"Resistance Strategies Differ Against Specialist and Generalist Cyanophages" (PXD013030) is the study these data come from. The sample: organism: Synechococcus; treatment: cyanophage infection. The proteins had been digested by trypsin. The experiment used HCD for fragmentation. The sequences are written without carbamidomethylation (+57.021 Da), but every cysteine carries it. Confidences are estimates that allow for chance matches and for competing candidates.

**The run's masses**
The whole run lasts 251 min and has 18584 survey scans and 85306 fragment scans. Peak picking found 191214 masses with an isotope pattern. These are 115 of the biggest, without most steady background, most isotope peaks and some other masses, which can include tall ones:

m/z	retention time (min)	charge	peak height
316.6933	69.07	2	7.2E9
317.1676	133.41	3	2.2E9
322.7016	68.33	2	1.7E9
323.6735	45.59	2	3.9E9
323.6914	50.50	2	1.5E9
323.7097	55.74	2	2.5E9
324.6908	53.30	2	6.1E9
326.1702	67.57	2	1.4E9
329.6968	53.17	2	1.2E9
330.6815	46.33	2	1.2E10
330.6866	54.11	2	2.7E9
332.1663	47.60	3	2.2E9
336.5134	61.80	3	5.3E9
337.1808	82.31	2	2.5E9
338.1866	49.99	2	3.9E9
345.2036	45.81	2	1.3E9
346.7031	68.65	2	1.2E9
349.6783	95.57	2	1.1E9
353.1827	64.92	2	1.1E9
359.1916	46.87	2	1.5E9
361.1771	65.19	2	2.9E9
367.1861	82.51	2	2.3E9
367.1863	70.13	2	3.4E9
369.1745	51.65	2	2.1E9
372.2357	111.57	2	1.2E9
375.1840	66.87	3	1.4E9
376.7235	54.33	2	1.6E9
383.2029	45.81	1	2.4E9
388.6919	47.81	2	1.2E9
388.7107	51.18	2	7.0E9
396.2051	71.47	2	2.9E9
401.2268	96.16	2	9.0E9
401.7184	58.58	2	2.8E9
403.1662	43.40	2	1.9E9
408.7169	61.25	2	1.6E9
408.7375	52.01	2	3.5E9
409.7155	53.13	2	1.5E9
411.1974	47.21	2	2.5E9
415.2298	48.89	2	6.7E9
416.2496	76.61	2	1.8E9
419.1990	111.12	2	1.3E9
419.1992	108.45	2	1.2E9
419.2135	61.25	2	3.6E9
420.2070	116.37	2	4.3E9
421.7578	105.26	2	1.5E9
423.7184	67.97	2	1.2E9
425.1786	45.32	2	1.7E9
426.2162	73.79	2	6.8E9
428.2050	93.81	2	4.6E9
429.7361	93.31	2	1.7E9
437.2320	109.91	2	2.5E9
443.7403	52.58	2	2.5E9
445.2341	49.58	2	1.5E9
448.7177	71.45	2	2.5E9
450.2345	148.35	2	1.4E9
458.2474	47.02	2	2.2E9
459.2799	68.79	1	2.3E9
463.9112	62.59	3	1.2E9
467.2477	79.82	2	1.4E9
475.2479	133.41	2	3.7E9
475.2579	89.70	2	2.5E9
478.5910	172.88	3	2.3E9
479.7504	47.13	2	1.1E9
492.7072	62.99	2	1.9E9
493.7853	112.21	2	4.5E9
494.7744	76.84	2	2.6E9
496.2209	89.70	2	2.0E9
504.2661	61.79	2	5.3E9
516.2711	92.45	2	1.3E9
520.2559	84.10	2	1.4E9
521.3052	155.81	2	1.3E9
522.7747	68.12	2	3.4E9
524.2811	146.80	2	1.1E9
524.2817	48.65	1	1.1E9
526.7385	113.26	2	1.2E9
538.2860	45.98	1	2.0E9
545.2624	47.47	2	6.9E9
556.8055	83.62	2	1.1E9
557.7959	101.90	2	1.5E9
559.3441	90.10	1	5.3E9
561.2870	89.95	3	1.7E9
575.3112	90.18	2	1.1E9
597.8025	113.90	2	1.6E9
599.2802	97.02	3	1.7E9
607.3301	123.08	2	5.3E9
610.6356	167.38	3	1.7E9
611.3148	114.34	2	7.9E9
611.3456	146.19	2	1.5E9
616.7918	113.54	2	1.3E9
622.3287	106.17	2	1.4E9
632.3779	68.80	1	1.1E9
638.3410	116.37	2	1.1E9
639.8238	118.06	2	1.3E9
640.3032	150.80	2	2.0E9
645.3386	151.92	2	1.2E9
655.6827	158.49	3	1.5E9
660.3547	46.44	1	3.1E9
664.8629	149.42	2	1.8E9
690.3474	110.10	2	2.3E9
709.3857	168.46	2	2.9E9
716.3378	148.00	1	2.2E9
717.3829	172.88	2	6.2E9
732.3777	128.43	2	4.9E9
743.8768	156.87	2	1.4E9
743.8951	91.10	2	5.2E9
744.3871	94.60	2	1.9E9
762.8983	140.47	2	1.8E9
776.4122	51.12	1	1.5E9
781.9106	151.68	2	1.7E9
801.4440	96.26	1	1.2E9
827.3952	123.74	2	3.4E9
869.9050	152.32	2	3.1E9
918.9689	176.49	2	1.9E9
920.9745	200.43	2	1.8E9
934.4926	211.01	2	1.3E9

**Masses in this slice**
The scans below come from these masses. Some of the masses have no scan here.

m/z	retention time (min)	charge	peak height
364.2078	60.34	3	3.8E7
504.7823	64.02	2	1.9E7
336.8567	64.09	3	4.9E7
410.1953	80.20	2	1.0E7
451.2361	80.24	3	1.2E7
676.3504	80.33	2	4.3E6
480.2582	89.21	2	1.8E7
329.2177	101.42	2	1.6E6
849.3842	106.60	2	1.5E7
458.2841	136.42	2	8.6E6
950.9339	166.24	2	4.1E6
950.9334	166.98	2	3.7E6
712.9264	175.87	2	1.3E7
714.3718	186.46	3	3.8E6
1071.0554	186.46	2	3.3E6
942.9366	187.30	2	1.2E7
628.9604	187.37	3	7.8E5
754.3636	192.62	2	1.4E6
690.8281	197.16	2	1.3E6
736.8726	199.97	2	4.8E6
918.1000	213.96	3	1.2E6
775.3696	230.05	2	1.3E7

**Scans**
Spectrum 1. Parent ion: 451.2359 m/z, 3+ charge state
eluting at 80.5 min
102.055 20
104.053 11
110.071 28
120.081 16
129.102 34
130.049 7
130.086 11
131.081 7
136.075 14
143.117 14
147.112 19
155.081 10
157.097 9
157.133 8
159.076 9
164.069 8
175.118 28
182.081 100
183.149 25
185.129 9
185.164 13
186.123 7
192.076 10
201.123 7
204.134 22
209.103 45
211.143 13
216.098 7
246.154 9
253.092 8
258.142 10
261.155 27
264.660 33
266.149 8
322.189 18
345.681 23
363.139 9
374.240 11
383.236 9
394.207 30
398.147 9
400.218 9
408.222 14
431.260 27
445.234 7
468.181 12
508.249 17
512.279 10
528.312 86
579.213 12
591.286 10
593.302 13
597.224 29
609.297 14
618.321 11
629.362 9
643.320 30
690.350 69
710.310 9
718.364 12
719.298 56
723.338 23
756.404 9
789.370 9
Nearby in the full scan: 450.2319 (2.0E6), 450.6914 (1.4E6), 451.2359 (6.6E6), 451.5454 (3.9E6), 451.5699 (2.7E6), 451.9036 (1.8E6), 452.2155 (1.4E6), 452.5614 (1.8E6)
Annotation: y1 +K (147.112); y2 +G (204.134); y3 +G (261.155); y3(2+) (131.081); y4 +L (374.240); y5 +G (431.260); y6 +P (528.312); y6(2+) (264.660); y7 +T (629.362); b2 +AH (209.103); b3 +I (322.189); b5 +GE (508.249); b6 +T (609.297); b7 +N (723.338); y1-18 (129.102); y1-17 (130.086); y2-18 (186.123); b6-18 (591.286); prec-18(3+) (445.234); immonium E (102.055); immonium H (110.071)
Possible identities:
1. AHIGETNTPGLGGK, 99%

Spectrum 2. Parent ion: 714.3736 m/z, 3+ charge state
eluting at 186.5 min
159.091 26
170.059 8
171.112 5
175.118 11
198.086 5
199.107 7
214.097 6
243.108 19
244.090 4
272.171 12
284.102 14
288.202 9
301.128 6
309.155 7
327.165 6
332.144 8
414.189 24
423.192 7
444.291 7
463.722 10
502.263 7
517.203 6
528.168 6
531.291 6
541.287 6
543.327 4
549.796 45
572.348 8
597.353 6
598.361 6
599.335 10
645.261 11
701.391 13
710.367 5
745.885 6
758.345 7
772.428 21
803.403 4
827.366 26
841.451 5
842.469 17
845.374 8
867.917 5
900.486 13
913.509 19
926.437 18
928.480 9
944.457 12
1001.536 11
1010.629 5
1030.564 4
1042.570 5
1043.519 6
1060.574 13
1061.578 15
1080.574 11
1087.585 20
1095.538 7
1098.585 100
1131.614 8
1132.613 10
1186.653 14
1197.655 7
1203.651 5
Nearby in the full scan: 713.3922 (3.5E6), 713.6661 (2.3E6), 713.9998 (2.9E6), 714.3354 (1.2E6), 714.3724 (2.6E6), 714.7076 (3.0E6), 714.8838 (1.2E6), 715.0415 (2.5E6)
Annotation: y1 +R (175.118); y2 +L (288.202); y4 +GV (444.291); y5 +Q (572.348); y6 +E (701.391); y7 +A (772.428); y8 +Q (900.486); y9 +T (1001.536); y10 +P (1098.585); y10(2+) (549.796); y11 +V (1197.655); y11(2+) (599.335); b5 (517.203); b6 +Q (645.261); b7 +L (758.345); b8 +S (845.374); b10 +VV (1043.519); y10-18 (1080.574); y10-17(2+) (541.287); b8-18 (827.366); b9-18 (926.437); int(GL) (171.112); int(PT) (199.107); int(DQ) (244.090); int(PTQ-18) (309.155); int(PTQ) (327.165)
Possible identities:
1. CAGLDQLSVVPTQAEQGVLR, 99%

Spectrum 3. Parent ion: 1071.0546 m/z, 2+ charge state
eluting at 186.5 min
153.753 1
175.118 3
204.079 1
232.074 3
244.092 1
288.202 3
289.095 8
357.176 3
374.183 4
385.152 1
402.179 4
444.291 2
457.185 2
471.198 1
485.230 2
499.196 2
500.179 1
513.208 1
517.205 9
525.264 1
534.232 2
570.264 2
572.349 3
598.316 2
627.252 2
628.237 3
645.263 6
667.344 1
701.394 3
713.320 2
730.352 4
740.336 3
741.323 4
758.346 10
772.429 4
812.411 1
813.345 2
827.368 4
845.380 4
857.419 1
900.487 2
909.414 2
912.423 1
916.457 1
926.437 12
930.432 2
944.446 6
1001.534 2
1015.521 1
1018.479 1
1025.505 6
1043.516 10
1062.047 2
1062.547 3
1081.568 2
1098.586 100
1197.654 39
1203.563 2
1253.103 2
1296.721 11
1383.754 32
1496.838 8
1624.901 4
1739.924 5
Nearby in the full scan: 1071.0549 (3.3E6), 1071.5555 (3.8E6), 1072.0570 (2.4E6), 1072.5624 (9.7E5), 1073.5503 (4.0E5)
The same neutral mass as scan 2, at another charge and at about the same time. Recurring here: that scan's y4, y5, y6, y7, y8, y9, y10 and y11.
Annotation: y1 +R (175.118); y2 +L (288.202); y4 +GV (444.291); y5 +Q (572.349); y6 +E (701.394); y7 +A (772.429); y8 +Q (900.487); y9 +T (1001.534); y10 +P (1098.586); y11 +V (1197.654); y12 +V (1296.721); y13 +S (1383.754); y14 +L (1496.838); y15 +Q (1624.901); y16 +D (1739.924); b2 +CA (232.074); b3 +G (289.095); b4 +L (402.179); b5 +D (517.205); b6 +Q (645.263); b7 +L (758.346); b8 +S (845.380); b9 +V (944.446); b10 +V (1043.516); y10-17 (1081.568); b5-18 (499.196); b6-18 (627.252); b6-17 (628.237); b7-18 (740.336); b7-17 (741.323); b8-18 (827.368); b9-18 (926.437); b10-18 (1025.505); a2 (204.079); a4 (374.183); a7 (730.352); a9 (916.457); a10 (1015.521); prec-18(2+) (1062.047); prec-17(2+) (1062.547); int(DQ) (244.092); int(LDQ) (357.176)
Possible identities:
1. CAGLDQLSVVPTQAEQGVLR, 99%

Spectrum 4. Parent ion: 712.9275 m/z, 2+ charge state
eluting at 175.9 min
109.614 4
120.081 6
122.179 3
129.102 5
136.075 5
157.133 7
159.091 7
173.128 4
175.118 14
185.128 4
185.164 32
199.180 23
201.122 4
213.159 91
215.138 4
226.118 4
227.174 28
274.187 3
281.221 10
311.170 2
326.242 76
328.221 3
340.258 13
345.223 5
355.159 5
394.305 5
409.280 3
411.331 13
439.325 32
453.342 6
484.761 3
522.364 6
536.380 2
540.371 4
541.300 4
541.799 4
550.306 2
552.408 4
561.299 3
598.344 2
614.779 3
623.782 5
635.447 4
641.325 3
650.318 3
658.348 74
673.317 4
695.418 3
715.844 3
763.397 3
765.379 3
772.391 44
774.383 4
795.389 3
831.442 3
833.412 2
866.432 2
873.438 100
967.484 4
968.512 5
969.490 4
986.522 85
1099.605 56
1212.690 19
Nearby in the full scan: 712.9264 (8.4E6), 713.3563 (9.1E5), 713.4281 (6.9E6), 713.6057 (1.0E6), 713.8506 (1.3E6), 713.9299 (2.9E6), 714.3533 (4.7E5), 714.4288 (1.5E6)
Annotation: y1 +R (175.118); y2 +V (274.187); y3 +A (345.223); y5 +SE (561.299); y6 +P (658.348); y7 +N (772.391); y8 +T (873.438); y9 +L (986.522); y10 +I (1099.605); y10(2+) (550.306); y11 +I (1212.690); b2 +VL (213.159); b3 +I (326.242); b4 +I (439.325); b5 +L (552.408); y6-17 (641.325); y9-18 (968.512); y9-17 (969.490); y9-18(2+) (484.761); y10-18(2+) (541.300); y10-17(2+) (541.799); b6-18 (635.447); a2 (185.164); a4 (411.331); int(LI-28) (199.180); int(LT) (215.138); int(LI) (227.174); int(ILT) (328.221); int(LII) (340.258); int(LIIL) (453.342)
Possible identities:
1. VLIILTNPSEAVR, 99%

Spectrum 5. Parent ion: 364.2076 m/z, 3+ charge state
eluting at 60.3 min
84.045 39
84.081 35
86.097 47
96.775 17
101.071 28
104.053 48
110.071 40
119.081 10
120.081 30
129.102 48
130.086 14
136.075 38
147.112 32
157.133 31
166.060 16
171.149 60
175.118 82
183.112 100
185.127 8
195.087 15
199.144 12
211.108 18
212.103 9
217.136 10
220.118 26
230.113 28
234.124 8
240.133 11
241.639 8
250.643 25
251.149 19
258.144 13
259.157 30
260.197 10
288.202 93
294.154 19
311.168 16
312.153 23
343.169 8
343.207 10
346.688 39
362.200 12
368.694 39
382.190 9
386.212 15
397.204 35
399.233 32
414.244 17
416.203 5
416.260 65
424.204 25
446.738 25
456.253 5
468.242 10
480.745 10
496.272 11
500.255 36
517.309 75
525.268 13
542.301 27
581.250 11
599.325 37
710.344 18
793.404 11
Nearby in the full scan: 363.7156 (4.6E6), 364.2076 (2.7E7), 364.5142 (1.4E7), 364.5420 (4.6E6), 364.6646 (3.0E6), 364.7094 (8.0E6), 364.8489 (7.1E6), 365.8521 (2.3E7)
Annotation: y1 +R (175.118); y3 +PN (386.212); y4 +N (500.255); y5 +V (599.325); y6(2+) +H (368.694); y7 +G (793.404); y7(2+) (397.204); y8(2+) +V (446.738); y9(2+) +V (496.272); b2 +VV (199.144); a2 (171.149); int(VGH) (294.154); int(VNP) (311.168); immonium H (110.071)
Possible identities:
1. VVVGHVNPNR, 99%

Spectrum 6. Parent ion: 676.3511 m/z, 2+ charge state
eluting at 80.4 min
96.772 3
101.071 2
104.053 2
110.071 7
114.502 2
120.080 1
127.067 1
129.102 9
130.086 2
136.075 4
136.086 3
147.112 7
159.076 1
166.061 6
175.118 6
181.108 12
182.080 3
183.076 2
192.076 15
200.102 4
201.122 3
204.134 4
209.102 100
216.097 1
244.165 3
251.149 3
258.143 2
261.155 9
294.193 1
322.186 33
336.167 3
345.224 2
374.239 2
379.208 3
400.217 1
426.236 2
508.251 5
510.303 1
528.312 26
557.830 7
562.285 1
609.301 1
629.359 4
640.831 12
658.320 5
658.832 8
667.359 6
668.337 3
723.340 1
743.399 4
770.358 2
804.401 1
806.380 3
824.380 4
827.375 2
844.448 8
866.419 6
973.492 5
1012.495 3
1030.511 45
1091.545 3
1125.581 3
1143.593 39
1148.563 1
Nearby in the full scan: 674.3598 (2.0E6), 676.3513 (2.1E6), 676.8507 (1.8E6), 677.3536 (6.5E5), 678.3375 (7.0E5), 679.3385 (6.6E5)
Same neutral mass as scan 1, at another charge and at about the same time. Recurring here: scan 1's b6, b7, y1, y2, y3, y4, y6 and y7.
Annotation: y1 +K (147.112); y2 +G (204.134); y3 +G (261.155); y4 +L (374.239); y6 +PG (528.312); y7 +T (629.359); y8 +N (743.399); y9 +T (844.448); y10 +E (973.492); y11 +G (1030.511); y12 +I (1143.593); y13(2+) +H (640.831); b2 +AH (209.102); b3 +I (322.186); b4 +G (379.208); b5 +E (508.251); b6 +T (609.301); b7 +N (723.340); b8 +T (824.380); b11 +PGL (1091.545); b12 +G (1148.563); y1-18 (129.102); y1-17 (130.086); y11-18 (1012.495); y12-18 (1125.581); b8-18 (806.380); a2 (181.108); a3 (294.193); int(TN) (216.097); int(HI) (251.149); immonium H (110.071)
Possible identities:
1. AHIGETNTPGLGGK, 99%

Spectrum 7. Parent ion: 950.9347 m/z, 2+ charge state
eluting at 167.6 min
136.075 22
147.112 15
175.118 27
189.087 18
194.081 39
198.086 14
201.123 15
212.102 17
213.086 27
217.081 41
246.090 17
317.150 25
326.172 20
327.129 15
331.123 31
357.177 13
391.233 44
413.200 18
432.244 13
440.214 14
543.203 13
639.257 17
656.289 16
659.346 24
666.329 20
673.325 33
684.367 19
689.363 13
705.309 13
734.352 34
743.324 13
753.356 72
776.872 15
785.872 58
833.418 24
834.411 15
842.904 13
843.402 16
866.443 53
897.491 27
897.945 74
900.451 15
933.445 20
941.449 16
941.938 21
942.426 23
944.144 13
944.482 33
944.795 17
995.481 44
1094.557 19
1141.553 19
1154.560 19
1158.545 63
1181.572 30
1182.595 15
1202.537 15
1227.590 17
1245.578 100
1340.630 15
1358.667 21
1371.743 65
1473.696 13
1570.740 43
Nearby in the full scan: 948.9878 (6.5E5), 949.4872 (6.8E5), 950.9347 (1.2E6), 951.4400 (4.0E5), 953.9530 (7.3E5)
Annotation: y1 +K (147.112); y3 +PF (391.233); y5 +M[+15.9949]Q (666.329); y6 +S (753.356); y7 +I (866.443); y8 +E (995.481); y9 +Y (1158.545); y10 +S (1245.578); y11 +L (1358.667); y12 +D (1473.696); y13 +P (1570.740); y13(2+) (785.872); y14(2+) +N (842.904); b2 +SE (217.081); b3 +N (331.123); b5 +PD (543.203); b6 +L (656.289); b7 +S (743.324); y6-64 (689.363); y10-64 (1181.572); y13-18(2+) (776.872); b6-17 (639.257); a2 (189.087); prec-18(2+) (941.938); prec-17(2+) (942.426); int(LS) (201.123); int(NP) (212.102); int(PD) (213.086); int(PDL) (326.172); int(NPD) (327.129); int(PDLS) (413.200); int(NPDL) (440.214); int(PDLSYE) (705.309); immonium Y (136.075); y14(2+)+i (843.402)
Possible identities:
1. SENPDLSYEISM[+15.9949]QPFK, 99%

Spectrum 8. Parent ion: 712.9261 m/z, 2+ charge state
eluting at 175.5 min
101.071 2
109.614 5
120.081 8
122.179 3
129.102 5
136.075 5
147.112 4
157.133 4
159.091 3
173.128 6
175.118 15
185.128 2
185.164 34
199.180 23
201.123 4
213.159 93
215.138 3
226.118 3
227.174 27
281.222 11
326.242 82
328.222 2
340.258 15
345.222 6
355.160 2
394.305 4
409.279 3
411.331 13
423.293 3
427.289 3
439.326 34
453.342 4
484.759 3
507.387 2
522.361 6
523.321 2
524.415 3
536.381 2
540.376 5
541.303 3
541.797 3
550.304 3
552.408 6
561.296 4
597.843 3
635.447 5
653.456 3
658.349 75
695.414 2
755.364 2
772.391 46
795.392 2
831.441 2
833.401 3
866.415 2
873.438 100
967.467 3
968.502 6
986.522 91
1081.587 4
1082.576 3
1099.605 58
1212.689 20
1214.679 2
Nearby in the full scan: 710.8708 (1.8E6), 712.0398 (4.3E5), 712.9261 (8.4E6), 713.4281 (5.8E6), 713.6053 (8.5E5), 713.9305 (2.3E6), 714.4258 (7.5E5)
Same precursor as scan 4 and at about the same time. Shared peaks include scan 4's y5, y6, y7, y8, y9, y10, y10(2+) and y11.
Annotation: y1 +R (175.118); y3 +AV (345.222); y5 +SE (561.296); y6 +P (658.349); y7 +N (772.391); y8 +T (873.438); y9 +L (986.522); y10 +I (1099.605); y10(2+) (550.304); y11 +I (1212.689); b2 +VL (213.159); b3 +I (326.242); b4 +I (439.326); b5 +L (552.408); b6 +T (653.456); y7-17 (755.364); y9-18 (968.502); y9-18(2+) (484.759); y10-18 (1081.587); y10-17 (1082.576); y10-18(2+) (541.303); y10-17(2+) (541.797); y11-18(2+) (597.843); b6-18 (635.447); a2 (185.164); a4 (411.331); a5 (524.415); int(LI-28) (199.180); int(LT) (215.138); int(LI) (227.174); int(ILT) (328.222); int(LII) (340.258); int(LIIL) (453.342)
Possible identities:
1. VLIILTNPSEAVR, 99%

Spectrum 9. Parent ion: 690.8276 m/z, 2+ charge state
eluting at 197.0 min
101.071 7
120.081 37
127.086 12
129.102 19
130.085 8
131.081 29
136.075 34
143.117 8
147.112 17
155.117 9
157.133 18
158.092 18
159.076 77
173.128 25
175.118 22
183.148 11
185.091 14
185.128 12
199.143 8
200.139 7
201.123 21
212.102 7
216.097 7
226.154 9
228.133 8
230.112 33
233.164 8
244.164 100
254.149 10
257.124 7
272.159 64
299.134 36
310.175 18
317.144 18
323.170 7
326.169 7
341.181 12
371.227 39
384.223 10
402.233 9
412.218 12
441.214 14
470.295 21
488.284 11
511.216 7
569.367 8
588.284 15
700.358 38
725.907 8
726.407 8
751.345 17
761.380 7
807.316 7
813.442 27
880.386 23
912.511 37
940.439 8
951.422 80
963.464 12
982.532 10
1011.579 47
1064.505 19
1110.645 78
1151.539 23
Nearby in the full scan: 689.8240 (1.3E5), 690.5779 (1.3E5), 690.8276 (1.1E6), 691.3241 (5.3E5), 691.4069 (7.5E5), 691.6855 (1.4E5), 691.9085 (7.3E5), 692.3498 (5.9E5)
Annotation: y1 +K (147.112); y2 +Y (310.175); y3 +M (441.214); y4 +F (588.284); y5 +Y (751.345); y6 +E (880.386); y7 +A (951.422); y8 +I (1064.505); y9 +S (1151.539); b2 +TG (159.076); b3 +A (230.112); b4 +S (317.144); b9 (940.439); y1-18 (129.102); y1-17 (130.085); b3-18 (212.102); b4-18 (299.134); b5-18 (412.218); a2 (131.081); int(GAS) (216.097); int(ASI-18) (254.149); int(ASI) (272.159); int(AEYF) (511.216); immonium F (120.081); immonium Y (136.075)
Possible identities:
1. TGASIAEYFMYK, 99%

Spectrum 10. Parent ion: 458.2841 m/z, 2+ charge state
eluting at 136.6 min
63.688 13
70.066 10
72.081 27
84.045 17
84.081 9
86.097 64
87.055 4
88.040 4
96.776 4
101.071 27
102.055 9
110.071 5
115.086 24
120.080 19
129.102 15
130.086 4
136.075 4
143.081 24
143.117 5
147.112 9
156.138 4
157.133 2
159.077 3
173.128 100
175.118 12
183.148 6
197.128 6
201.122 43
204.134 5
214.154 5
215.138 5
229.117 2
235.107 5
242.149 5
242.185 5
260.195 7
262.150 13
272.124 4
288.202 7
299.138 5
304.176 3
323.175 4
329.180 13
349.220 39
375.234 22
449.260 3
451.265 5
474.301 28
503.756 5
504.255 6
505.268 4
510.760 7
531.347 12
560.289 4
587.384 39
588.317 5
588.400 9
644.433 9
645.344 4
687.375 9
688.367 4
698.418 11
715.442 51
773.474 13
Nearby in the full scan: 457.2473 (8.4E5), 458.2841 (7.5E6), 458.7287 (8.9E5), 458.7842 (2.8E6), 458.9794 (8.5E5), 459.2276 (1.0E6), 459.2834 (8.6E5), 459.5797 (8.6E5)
Annotation: y1 +R (175.118); y2 +S (262.150); y3 +L (375.234); y4 +V (474.301); y5 +L (587.384); y6 +Q (715.442); b2 +SI (201.122); b3 +Q (329.180); y6-17 (698.418); y6-18(2+) (349.220); a2 (173.128); int(IQ-28) (214.154); int(IQ) (242.149); immonium V (72.081); immonium Q-17 (84.045); immonium L/I (86.097); immonium Q (101.071)
Possible identities:
1. SIQLVLSR, 99%

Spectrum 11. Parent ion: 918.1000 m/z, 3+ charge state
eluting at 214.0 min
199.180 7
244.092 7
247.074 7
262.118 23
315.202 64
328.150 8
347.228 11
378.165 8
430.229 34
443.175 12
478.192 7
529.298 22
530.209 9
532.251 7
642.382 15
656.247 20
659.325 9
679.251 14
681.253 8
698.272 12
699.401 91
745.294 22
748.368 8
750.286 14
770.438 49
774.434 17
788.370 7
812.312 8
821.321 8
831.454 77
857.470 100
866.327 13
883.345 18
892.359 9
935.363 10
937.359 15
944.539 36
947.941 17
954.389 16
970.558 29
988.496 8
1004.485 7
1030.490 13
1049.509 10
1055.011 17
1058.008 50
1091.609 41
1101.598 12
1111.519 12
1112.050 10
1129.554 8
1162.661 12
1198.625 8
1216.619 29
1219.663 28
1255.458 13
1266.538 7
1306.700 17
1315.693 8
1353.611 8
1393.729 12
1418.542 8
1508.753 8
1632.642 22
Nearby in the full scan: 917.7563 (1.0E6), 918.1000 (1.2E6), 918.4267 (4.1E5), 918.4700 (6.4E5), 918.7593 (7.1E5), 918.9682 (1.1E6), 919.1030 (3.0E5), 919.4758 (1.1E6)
Annotation: nothing assigned
Possible identities: unknown

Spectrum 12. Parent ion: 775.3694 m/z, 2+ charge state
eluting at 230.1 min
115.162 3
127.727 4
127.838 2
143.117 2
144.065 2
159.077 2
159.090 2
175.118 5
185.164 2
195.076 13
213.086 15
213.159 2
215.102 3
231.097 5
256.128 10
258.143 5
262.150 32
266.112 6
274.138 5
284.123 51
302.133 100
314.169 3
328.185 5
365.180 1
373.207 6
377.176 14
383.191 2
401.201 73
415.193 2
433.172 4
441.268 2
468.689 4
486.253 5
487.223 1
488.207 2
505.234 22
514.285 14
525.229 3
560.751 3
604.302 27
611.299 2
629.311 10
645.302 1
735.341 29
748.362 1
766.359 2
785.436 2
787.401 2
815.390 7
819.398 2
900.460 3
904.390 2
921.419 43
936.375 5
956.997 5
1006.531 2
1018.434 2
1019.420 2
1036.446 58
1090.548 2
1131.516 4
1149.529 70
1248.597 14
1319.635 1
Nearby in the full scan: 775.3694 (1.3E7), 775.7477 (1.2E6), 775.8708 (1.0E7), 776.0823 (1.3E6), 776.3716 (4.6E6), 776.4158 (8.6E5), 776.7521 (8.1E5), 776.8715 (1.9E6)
Annotation: y1 +R (175.118); y2 +S (262.150); y3 +D (377.176); y4 +Q (505.234); y5 +V (604.302); y6 +M (735.341); y7 +W (921.419); y8 +D (1036.446); y9 +L (1149.529); y10 +V (1248.597); y11 +A (1319.635); b1 +[+42.0106]-T (144.065); b2 +S (231.097); b3 +A (302.133); b4 +V (401.201); b5 +L (514.285); b6 +D (629.311); b7 +W (815.390); y4-18 (487.223); y4-17 (488.207); y7-17 (904.390); y8-18 (1018.434); y8-17 (1019.420); y9-18 (1131.516); b2-18 (213.086); b3-18 (284.123); b4-18 (383.191); b6-18 (611.299); a3 (274.138); a4 (373.207); prec-18(2+) (766.359); int(SA) (159.077); int(VL-28) (185.164); int(VL) (213.159); int(SAV) (258.143); int(VLD) (328.185); int(LDW) (415.193); immonium W (159.090)
Possible identities:
1. [+42.0106]-TSAVLDWMVQDSR, 99%

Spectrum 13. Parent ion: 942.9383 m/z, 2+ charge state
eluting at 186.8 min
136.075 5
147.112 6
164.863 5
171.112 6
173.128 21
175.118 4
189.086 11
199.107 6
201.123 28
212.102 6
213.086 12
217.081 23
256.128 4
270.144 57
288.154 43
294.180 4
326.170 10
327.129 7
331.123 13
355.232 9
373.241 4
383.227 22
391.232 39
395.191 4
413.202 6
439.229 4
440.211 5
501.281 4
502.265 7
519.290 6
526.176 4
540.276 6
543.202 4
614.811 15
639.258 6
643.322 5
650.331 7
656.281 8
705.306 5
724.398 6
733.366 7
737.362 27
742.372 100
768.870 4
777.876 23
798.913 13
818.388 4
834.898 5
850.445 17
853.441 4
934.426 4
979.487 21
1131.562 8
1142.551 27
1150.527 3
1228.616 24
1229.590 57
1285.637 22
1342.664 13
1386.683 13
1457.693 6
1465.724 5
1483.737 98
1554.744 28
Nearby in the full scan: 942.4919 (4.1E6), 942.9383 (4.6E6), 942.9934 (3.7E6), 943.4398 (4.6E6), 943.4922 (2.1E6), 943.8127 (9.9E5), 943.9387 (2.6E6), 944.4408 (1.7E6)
Against scan 7, this peptide measures about 15.99 Da lighter. Recurring here: scan 7's b2, b3, b5, b6, y1 and y3. Moved by the same mass: that scan's y5 to 650.331, y6 to 737.362, y7 to 850.445, y8 to 979.487, y9 to 1142.551.
Annotation: y1 +K (147.112); y2 +F (294.180); y3 +P (391.232); y4 +Q (519.290); y5 +M (650.331); y6 +S (737.362); y7 +I (850.445); y8 +E (979.487); y9 +Y (1142.551); y10 +S (1229.590); y11 +L (1342.664); y12 +D (1457.693); y13 +P (1554.744); y13(2+) (777.876); y14(2+) +N (834.898); b2 +SE (217.081); b3 +N (331.123); b5 +PD (543.202); b6 +L (656.281); y4-18 (501.281); y4-17 (502.265); y13-18(2+) (768.870); b5-17 (526.176); b6-17 (639.258); a2 (189.086); prec-17(2+) (934.426); int(PDL) (326.170); int(NPD) (327.129); int(PDLS) (413.202); int(NPDL) (440.211); int(PDLSYE) (705.306); immonium Y (136.075)
Possible identities:
1. SENPDLSYEISMQPFK, 99%

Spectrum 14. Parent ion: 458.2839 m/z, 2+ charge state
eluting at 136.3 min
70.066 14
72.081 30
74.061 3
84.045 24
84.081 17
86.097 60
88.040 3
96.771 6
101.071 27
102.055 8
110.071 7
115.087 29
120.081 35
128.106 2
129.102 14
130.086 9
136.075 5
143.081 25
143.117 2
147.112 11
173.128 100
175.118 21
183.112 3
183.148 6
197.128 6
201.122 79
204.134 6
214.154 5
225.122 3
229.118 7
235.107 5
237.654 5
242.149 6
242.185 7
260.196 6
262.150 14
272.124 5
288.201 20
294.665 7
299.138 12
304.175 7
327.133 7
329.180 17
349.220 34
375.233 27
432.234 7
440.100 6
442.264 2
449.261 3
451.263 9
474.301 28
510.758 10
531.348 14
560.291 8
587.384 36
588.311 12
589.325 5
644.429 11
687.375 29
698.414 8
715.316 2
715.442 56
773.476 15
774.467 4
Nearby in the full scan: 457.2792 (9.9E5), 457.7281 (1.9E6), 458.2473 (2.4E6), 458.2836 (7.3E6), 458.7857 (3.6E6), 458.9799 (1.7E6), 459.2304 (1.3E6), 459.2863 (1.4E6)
Same precursor as scan 10 and at about the same time. Recurring here: that scan's b2, b3, y1, y2, y3, y4, y5 and y6.
Annotation: y1 +R (175.118); y2 +S (262.150); y3 +L (375.233); y4 +V (474.301); y4(2+) (237.654); y5 +L (587.384); y6 +Q (715.442); b2 +SI (201.122); b3 +Q (329.180); b4 +L (442.264); y6-17 (698.414); y6-18(2+) (349.220); b2-18 (183.112); a2 (173.128); int(IQ-28) (214.154); int(IQ) (242.149); immonium V (72.081); immonium Q-17 (84.045); immonium L/I (86.097); immonium Q (101.071)
Possible identities:
1. SIQLVLSR, 99%

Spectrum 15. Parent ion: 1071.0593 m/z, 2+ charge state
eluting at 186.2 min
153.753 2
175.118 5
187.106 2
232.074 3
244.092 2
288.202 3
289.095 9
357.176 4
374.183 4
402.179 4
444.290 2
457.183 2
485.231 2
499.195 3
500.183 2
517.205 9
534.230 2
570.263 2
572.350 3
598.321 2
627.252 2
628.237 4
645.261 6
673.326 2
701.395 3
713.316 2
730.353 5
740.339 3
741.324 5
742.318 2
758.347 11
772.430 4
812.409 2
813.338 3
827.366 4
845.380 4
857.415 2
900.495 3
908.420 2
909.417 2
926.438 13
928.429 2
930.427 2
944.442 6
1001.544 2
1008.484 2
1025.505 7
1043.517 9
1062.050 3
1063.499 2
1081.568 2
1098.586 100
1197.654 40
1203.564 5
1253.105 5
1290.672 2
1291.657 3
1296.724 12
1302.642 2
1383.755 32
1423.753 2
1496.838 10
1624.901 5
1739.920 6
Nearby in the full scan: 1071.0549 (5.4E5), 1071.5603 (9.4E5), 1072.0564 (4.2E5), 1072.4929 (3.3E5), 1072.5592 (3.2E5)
The same neutral mass as scan 2, at another charge and at about the same time. Recurring here: scan 2's y2, y4, y5, y6, y7, y8, y10 and y11.
Annotation: y1 +R (175.118); y2 +L (288.202); y4 +GV (444.290); y5 +Q (572.350); y6 +E (701.395); y7 +A (772.430); y8 +Q (900.495); y10 +PT (1098.586); y11 +V (1197.654); y12 +V (1296.724); y13 +S (1383.755); y14 +L (1496.838); y15 +Q (1624.901); y16 +D (1739.920); b2 +CA (232.074); b3 +G (289.095); b4 +L (402.179); b5 +D (517.205); b6 +Q (645.261); b7 +L (758.347); b8 +S (845.380); b9 +V (944.442); b10 +V (1043.517); y10-17 (1081.568); b5-18 (499.195); b6-18 (627.252); b6-17 (628.237); b7-18 (740.339); b7-17 (741.324); b8-18 (827.366); b9-18 (926.438); b10-18 (1025.505); a4 (374.183); a7 (730.353); prec-18(2+) (1062.050); int(SV) (187.106); int(DQ) (244.092); int(LDQ) (357.176)
Possible identities:
1. CAGLDQLSVVPTQAEQGVLR, 90%

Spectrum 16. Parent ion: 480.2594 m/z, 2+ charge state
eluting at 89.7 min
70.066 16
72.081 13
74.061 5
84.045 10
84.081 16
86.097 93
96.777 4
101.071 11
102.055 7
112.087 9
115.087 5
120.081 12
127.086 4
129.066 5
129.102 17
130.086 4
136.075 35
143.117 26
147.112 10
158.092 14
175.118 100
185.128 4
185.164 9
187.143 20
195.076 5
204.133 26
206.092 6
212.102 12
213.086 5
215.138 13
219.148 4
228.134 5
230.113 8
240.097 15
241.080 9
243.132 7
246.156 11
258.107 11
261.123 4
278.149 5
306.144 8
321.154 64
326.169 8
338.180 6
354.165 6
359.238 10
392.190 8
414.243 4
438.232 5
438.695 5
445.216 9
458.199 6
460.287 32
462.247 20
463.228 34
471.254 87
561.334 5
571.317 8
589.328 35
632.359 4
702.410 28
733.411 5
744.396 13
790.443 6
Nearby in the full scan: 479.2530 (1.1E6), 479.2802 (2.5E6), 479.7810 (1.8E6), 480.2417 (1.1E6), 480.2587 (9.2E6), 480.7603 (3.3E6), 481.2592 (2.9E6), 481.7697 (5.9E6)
Annotation: y1 +R (175.118); y2 +A (246.156); y3 +L (359.238); y4 +T (460.287); y5 +E (589.328); y6 +I (702.410); b2 +QE (258.107); y1-17 (158.092); y5-18 (571.317); b2-18 (240.097); b2-17 (241.080); b3-17 (354.165); a1 (101.071); a2 (230.113); prec-18(2+) (471.254); int(LA) (185.128); int(TL-28) (187.143); int(TL) (215.138); int(EI) (243.132); immonium T (74.061); immonium E-18 (84.045); immonium L/I (86.097); immonium E (102.055); immonium R-17 (112.087)
Possible identities:
1. QEIETLAR, 99%

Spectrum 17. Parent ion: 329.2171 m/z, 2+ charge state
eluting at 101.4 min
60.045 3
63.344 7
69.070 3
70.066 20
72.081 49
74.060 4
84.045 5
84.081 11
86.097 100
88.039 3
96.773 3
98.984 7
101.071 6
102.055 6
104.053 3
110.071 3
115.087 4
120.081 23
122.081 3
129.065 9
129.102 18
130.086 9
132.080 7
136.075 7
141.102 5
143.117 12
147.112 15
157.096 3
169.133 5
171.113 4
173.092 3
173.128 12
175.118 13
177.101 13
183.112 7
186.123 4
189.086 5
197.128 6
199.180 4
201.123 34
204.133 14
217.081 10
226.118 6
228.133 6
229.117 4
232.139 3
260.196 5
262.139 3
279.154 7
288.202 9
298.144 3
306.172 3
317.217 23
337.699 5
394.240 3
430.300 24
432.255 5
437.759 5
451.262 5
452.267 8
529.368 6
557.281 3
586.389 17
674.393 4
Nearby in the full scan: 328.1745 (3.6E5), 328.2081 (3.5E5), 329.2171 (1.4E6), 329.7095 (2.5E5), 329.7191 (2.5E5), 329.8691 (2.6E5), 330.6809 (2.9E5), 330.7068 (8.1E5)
Annotation: y1 +K (147.112); y2 +L (260.196); y3 +G (317.217); y4 +L (430.300); y5 +V (529.368); y6 +G (586.389); b2 +AG (129.065); b3 +V (228.133); y1-18 (129.102); y1-17 (130.086); a2 (101.071); int(LG-28) (143.117); int(GV) (157.096); int(LG) (171.113); immonium V (72.081); immonium K-17 (84.081); immonium L/I (86.097)
Possible identities:
1. AGVLGLK, 99%

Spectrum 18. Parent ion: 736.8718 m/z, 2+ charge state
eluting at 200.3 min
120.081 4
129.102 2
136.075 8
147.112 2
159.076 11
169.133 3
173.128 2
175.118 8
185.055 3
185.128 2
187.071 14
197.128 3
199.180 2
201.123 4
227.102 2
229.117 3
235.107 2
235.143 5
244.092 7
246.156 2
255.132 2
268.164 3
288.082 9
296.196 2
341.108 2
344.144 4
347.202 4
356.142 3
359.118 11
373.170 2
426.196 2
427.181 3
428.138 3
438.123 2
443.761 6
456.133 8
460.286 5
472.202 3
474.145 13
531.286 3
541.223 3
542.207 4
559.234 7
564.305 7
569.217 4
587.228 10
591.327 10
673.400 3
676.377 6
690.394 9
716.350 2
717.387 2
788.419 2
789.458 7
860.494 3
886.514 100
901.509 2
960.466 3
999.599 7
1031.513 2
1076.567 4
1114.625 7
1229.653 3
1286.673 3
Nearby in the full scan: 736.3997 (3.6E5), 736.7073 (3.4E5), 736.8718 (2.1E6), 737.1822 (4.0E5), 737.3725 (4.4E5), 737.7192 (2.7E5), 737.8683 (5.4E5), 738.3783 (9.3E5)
Annotation: y1 +R (175.118); y2 +A (246.156); y3 +T (347.202); y4 +L (460.286); y5 +M (591.327); y6 +V (690.394); y7 +V (789.458); y8 +P (886.514); y8(2+) (443.761); y9 +L (999.599); y10 +D (1114.625); y11 +D (1229.653); y12 +G (1286.673); b2 +DA (187.071); b3 +G (244.092); b4 +D (359.118); b5 +D (474.145); b6 +L (587.228); b4-18 (341.108); b5-18 (456.133); b6-18 (569.217); a2 (159.076); a6 (559.234); int(PV-28) (169.133); int(PV) (197.128); int(DL-28) (201.123); int(DL) (229.117); int(GDD) (288.082); int(PVV) (296.196); int(DDL) (344.144)
Possible identities:
1. DAGDDLPVVMLTAR, 99%

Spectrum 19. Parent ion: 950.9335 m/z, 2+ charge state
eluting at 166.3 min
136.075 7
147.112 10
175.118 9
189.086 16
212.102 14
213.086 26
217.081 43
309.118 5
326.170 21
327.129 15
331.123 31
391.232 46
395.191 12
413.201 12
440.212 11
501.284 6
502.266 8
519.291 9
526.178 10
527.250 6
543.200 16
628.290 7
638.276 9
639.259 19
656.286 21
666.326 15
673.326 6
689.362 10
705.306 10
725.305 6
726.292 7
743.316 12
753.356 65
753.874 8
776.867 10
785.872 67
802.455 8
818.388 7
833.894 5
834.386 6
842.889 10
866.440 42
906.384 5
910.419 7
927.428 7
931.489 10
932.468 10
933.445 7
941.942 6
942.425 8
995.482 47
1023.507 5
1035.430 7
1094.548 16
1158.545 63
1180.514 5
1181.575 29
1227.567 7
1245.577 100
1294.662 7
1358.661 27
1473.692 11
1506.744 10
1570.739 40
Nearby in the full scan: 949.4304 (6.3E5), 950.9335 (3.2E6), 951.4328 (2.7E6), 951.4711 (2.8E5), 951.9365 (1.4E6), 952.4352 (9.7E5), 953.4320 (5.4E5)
Same precursor as scan 7. Recurring here: that scan's y8, y9, y10, y11, y12, y13, y13(2+) and y14(2+).
Annotation: y1 +K (147.112); y3 +PF (391.232); y4 +Q (519.291); y5 +M[+15.9949] (666.326); y6 +S (753.356); y7 +I (866.440); y8 +E (995.482); y9 +Y (1158.545); y10 +S (1245.577); y11 +L (1358.661); y12 +D (1473.692); y13 +P (1570.739); y13(2+) (785.872); y14(2+) +N (842.889); b2 +SE (217.081); b3 +N (331.123); b5 +PD (543.200); b6 +L (656.286); b7 +S (743.316); b8 +Y (906.384); b9 +E (1035.430); y4-17 (502.266); y6-64 (689.362); y8-64 (931.489); y9-64 (1094.548); y10-64 (1181.575); y10-18 (1227.567); y11-64 (1294.662); y13-64 (1506.744); y13-64(2+) (753.874); y13-18(2+) (776.867); y14-18(2+) (833.894); y14-17(2+) (834.386); b5-17 (526.178); b6-18 (638.276); b6-17 (639.259); b7-18 (725.305); b7-17 (726.292); a2 (189.086); a6 (628.290); prec-17(2+) (942.425); int(NP) (212.102); int(PD) (213.086); int(PDL) (326.170); int(NPD) (327.129); int(PDLS) (413.201); int(NPDL) (440.212); int(PDLSYE) (705.306); immonium Y (136.075)
Possible identities:
1. SENPDLSYEISM[+15.9949]QPFK, 99%

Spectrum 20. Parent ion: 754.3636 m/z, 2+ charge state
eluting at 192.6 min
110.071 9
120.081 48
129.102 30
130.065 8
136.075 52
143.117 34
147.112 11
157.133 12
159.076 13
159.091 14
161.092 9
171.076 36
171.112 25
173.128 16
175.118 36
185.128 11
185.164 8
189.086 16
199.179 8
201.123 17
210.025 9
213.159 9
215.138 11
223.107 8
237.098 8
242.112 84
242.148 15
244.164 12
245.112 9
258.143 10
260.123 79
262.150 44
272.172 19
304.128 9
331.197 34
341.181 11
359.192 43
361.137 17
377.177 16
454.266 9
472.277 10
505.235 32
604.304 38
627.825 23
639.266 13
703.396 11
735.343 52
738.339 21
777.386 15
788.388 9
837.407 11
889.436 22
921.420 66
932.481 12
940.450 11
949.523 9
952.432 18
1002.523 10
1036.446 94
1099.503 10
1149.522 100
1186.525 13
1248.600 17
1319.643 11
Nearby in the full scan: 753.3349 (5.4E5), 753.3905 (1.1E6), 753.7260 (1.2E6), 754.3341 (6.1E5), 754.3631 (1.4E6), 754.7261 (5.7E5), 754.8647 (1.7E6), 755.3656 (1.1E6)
Relative to scan 12, the neutral mass is about 42.01 Da lighter. The peaks in common include scan 12's y4, y5, y6, y7, y8, y9, y10 and y11. Moved by the same mass: that scan's b2 to 189.086, b3 to 260.123, b4 to 359.192, b5 to 472.277.
Annotation: y1 +R (175.118); y2 +S (262.150); y3 +D (377.177); y4 +Q (505.235); y5 +V (604.304); y6 +M (735.343); y7 +W (921.420); y8 +D (1036.446); y9 +L (1149.522); y10 +V (1248.600); y11 +A (1319.643); b2 +TS (189.086); b3 +A (260.123); b4 +V (359.192); b5 +L (472.277); b2-18 (171.076); b3-18 (242.112); b4-18 (341.181); b5-18 (454.266); a2 (161.092); a4 (331.197); int(AV-28) (143.117); int(SA) (159.076); int(AV) (171.112); int(VL-28) (185.164); int(VL) (213.159); int(SAV) (258.143); immonium W (159.091)
Possible identities:
1. TSAVLDWMVQDSR, 99%

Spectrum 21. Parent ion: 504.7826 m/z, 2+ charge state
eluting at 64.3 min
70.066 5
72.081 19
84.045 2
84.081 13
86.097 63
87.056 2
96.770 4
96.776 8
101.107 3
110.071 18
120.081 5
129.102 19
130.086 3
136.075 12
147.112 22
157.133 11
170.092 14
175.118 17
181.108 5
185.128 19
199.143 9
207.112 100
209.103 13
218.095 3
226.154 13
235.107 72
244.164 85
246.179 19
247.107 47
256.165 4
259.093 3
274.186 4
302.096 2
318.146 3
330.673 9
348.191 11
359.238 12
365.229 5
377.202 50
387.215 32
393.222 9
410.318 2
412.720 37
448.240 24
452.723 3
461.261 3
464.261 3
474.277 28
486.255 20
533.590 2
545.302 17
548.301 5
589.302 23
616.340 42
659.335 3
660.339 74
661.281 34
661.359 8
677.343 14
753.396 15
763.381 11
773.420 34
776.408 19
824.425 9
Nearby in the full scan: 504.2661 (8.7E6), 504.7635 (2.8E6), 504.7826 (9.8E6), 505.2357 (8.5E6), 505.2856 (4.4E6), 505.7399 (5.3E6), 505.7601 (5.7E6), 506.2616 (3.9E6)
Annotation: y1 +R (175.118); y3 +IA (359.238); y5 +AD (545.302); y6 +A (616.340); y7 +H (753.396); y7(2+) (377.202); y8(2+) +A (412.720); y9(2+) +A (448.240); b2 +IA (185.128); b3 +A (256.165); b4 +H (393.222); b5 +A (464.261); a2 (157.133); a4 (365.229); immonium L/I (86.097); immonium H (110.071)
Possible identities:
1. IAAHAADIAR, 99%
Further peaks fit a co-eluting peptide: SFIADGNKR, charge 2, m/z 504.27; its peaks: b2 (235.107); b3 (348.191); y4 (474.277); y5 (589.302); y6 (660.339); y7 (773.420)

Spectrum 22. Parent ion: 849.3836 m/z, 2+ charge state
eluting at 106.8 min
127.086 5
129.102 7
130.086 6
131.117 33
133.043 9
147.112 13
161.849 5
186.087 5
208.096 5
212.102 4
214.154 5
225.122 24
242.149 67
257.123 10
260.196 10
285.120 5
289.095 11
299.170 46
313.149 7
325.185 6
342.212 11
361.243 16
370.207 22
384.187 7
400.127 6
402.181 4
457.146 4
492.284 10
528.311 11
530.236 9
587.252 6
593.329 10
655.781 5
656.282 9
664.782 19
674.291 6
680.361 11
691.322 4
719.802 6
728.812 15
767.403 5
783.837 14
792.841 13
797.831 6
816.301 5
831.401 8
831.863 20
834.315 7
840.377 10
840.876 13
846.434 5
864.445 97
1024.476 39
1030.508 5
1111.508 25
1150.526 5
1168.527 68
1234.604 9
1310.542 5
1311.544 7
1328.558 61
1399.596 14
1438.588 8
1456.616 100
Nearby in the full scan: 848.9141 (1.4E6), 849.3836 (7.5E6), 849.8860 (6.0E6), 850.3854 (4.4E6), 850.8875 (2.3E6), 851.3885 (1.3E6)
Annotation: y1 +K (147.112); y2 +L (260.196); y3 +T (361.243); y4 +M (492.284); y5 +T (593.329); y6 +S (680.361); y8 +PS (864.445); y9 +C (1024.476); y10 +S (1111.508); y11 +G (1168.527); y12 +C (1328.558); y12(2+) (664.782); y13 +A (1399.596); y14 +G (1456.616); y14(2+) (728.812); y15(2+) +Q (792.841); b2 +LQ (242.149); b3 +G (299.170); b4 +A (370.207); b5 +C (530.236); b6 +G (587.252); b7 +S (674.291); b8 +C (834.315); y1-18 (129.102); y1-17 (130.086); y8-18 (846.434); y11-18 (1150.526); y12-18 (1310.542); y12-18(2+) (655.781); y14-18(2+) (719.802); y15-18(2+) (783.837); b2-17 (225.122); b7-18 (656.282); b8-18 (816.301); a2 (214.154); a4 (342.212); prec-18(2+) (840.377); prec-17(2+) (840.876); int(QG) (186.087); int(QGA) (257.123); int(GAC) (289.095); immonium C(cam) (133.043); y12-18+i (1311.544)
Possible identities:
1. LQGACGSCPSSTMTLK, 99%

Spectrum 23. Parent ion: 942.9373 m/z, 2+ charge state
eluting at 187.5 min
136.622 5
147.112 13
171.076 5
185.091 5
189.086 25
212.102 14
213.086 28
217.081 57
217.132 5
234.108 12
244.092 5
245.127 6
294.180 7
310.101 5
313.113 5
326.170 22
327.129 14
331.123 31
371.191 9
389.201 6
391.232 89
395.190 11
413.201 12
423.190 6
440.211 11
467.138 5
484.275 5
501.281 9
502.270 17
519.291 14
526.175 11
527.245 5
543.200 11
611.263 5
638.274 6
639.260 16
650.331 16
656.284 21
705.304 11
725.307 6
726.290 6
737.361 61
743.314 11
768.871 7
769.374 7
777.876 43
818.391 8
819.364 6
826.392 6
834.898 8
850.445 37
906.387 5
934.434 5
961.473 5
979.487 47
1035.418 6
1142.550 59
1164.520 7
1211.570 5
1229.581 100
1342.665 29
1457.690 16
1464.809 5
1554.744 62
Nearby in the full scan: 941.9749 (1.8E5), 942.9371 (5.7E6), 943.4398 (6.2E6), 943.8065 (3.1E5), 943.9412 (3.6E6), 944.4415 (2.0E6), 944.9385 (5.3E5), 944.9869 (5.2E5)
Same precursor as scan 13. The peaks in common include scan 13's y8, y9, y10, y11, y12, y13, y13(2+) and y14(2+).
Annotation: y1 +K (147.112); y2 +F (294.180); y3 +P (391.232); y4 +Q (519.291); y5 +M (650.331); y6 +S (737.361); y7 +I (850.445); y8 +E (979.487); y9 +Y (1142.550); y10 +S (1229.581); y11 +L (1342.665); y12 +D (1457.690); y13 +P (1554.744); y13(2+) (777.876); y14(2+) +N (834.898); b2 +SE (217.081); b3 +N (331.123); b5 +PD (543.200); b6 +L (656.284); b7 +S (743.314); b8 +Y (906.387); b9 +E (1035.418); y4-18 (501.281); y8-18 (961.473); y10-18 (1211.570); y13-18(2+) (768.871); b3-18 (313.113); b5-17 (526.175); b6-18 (638.274); b6-17 (639.260); b7-18 (725.307); b7-17 (726.290); a2 (189.086); int(PD-28) (185.091); int(NP) (212.102); int(PD) (213.086); int(PF-28) (217.132); int(EN) (244.092); int(PF) (245.127); int(PDL) (326.170); int(NPD) (327.129); int(PDLS) (413.201); int(NPDL) (440.211); int(PDLSYE) (705.304); y13-18(2+)+i (769.374)
Possible identities:
1. SENPDLSYEISMQPFK, 99%

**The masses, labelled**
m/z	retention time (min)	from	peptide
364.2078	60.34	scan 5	VVVGHVNPNR
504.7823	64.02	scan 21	IAAHAADIAR
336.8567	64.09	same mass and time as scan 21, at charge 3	IAAHAADIAR
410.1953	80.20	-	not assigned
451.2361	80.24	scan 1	AHIGETNTPGLGGK
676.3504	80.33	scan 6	AHIGETNTPGLGGK
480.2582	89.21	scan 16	QEIETLAR
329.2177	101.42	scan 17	AGVLGLK
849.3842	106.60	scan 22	LQGACGSCPSSTMTLK
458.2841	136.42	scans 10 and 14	SIQLVLSR
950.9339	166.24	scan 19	SENPDLSYEISM[+15.9949]QPFK
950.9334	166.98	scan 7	SENPDLSYEISM[+15.9949]QPFK
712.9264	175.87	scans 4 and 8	VLIILTNPSEAVR
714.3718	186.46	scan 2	CAGLDQLSVVPTQAEQGVLR
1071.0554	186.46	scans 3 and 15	CAGLDQLSVVPTQAEQGVLR
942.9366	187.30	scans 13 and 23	SENPDLSYEISMQPFK
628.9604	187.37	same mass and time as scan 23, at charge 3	SENPDLSYEISMQPFK
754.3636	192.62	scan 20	TSAVLDWMVQDSR
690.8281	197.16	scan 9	TGASIAEYFMYK
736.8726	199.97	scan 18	DAGDDLPVVMLTAR
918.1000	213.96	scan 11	not assigned
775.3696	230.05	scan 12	[+42.0106]-TSAVLDWMVQDSR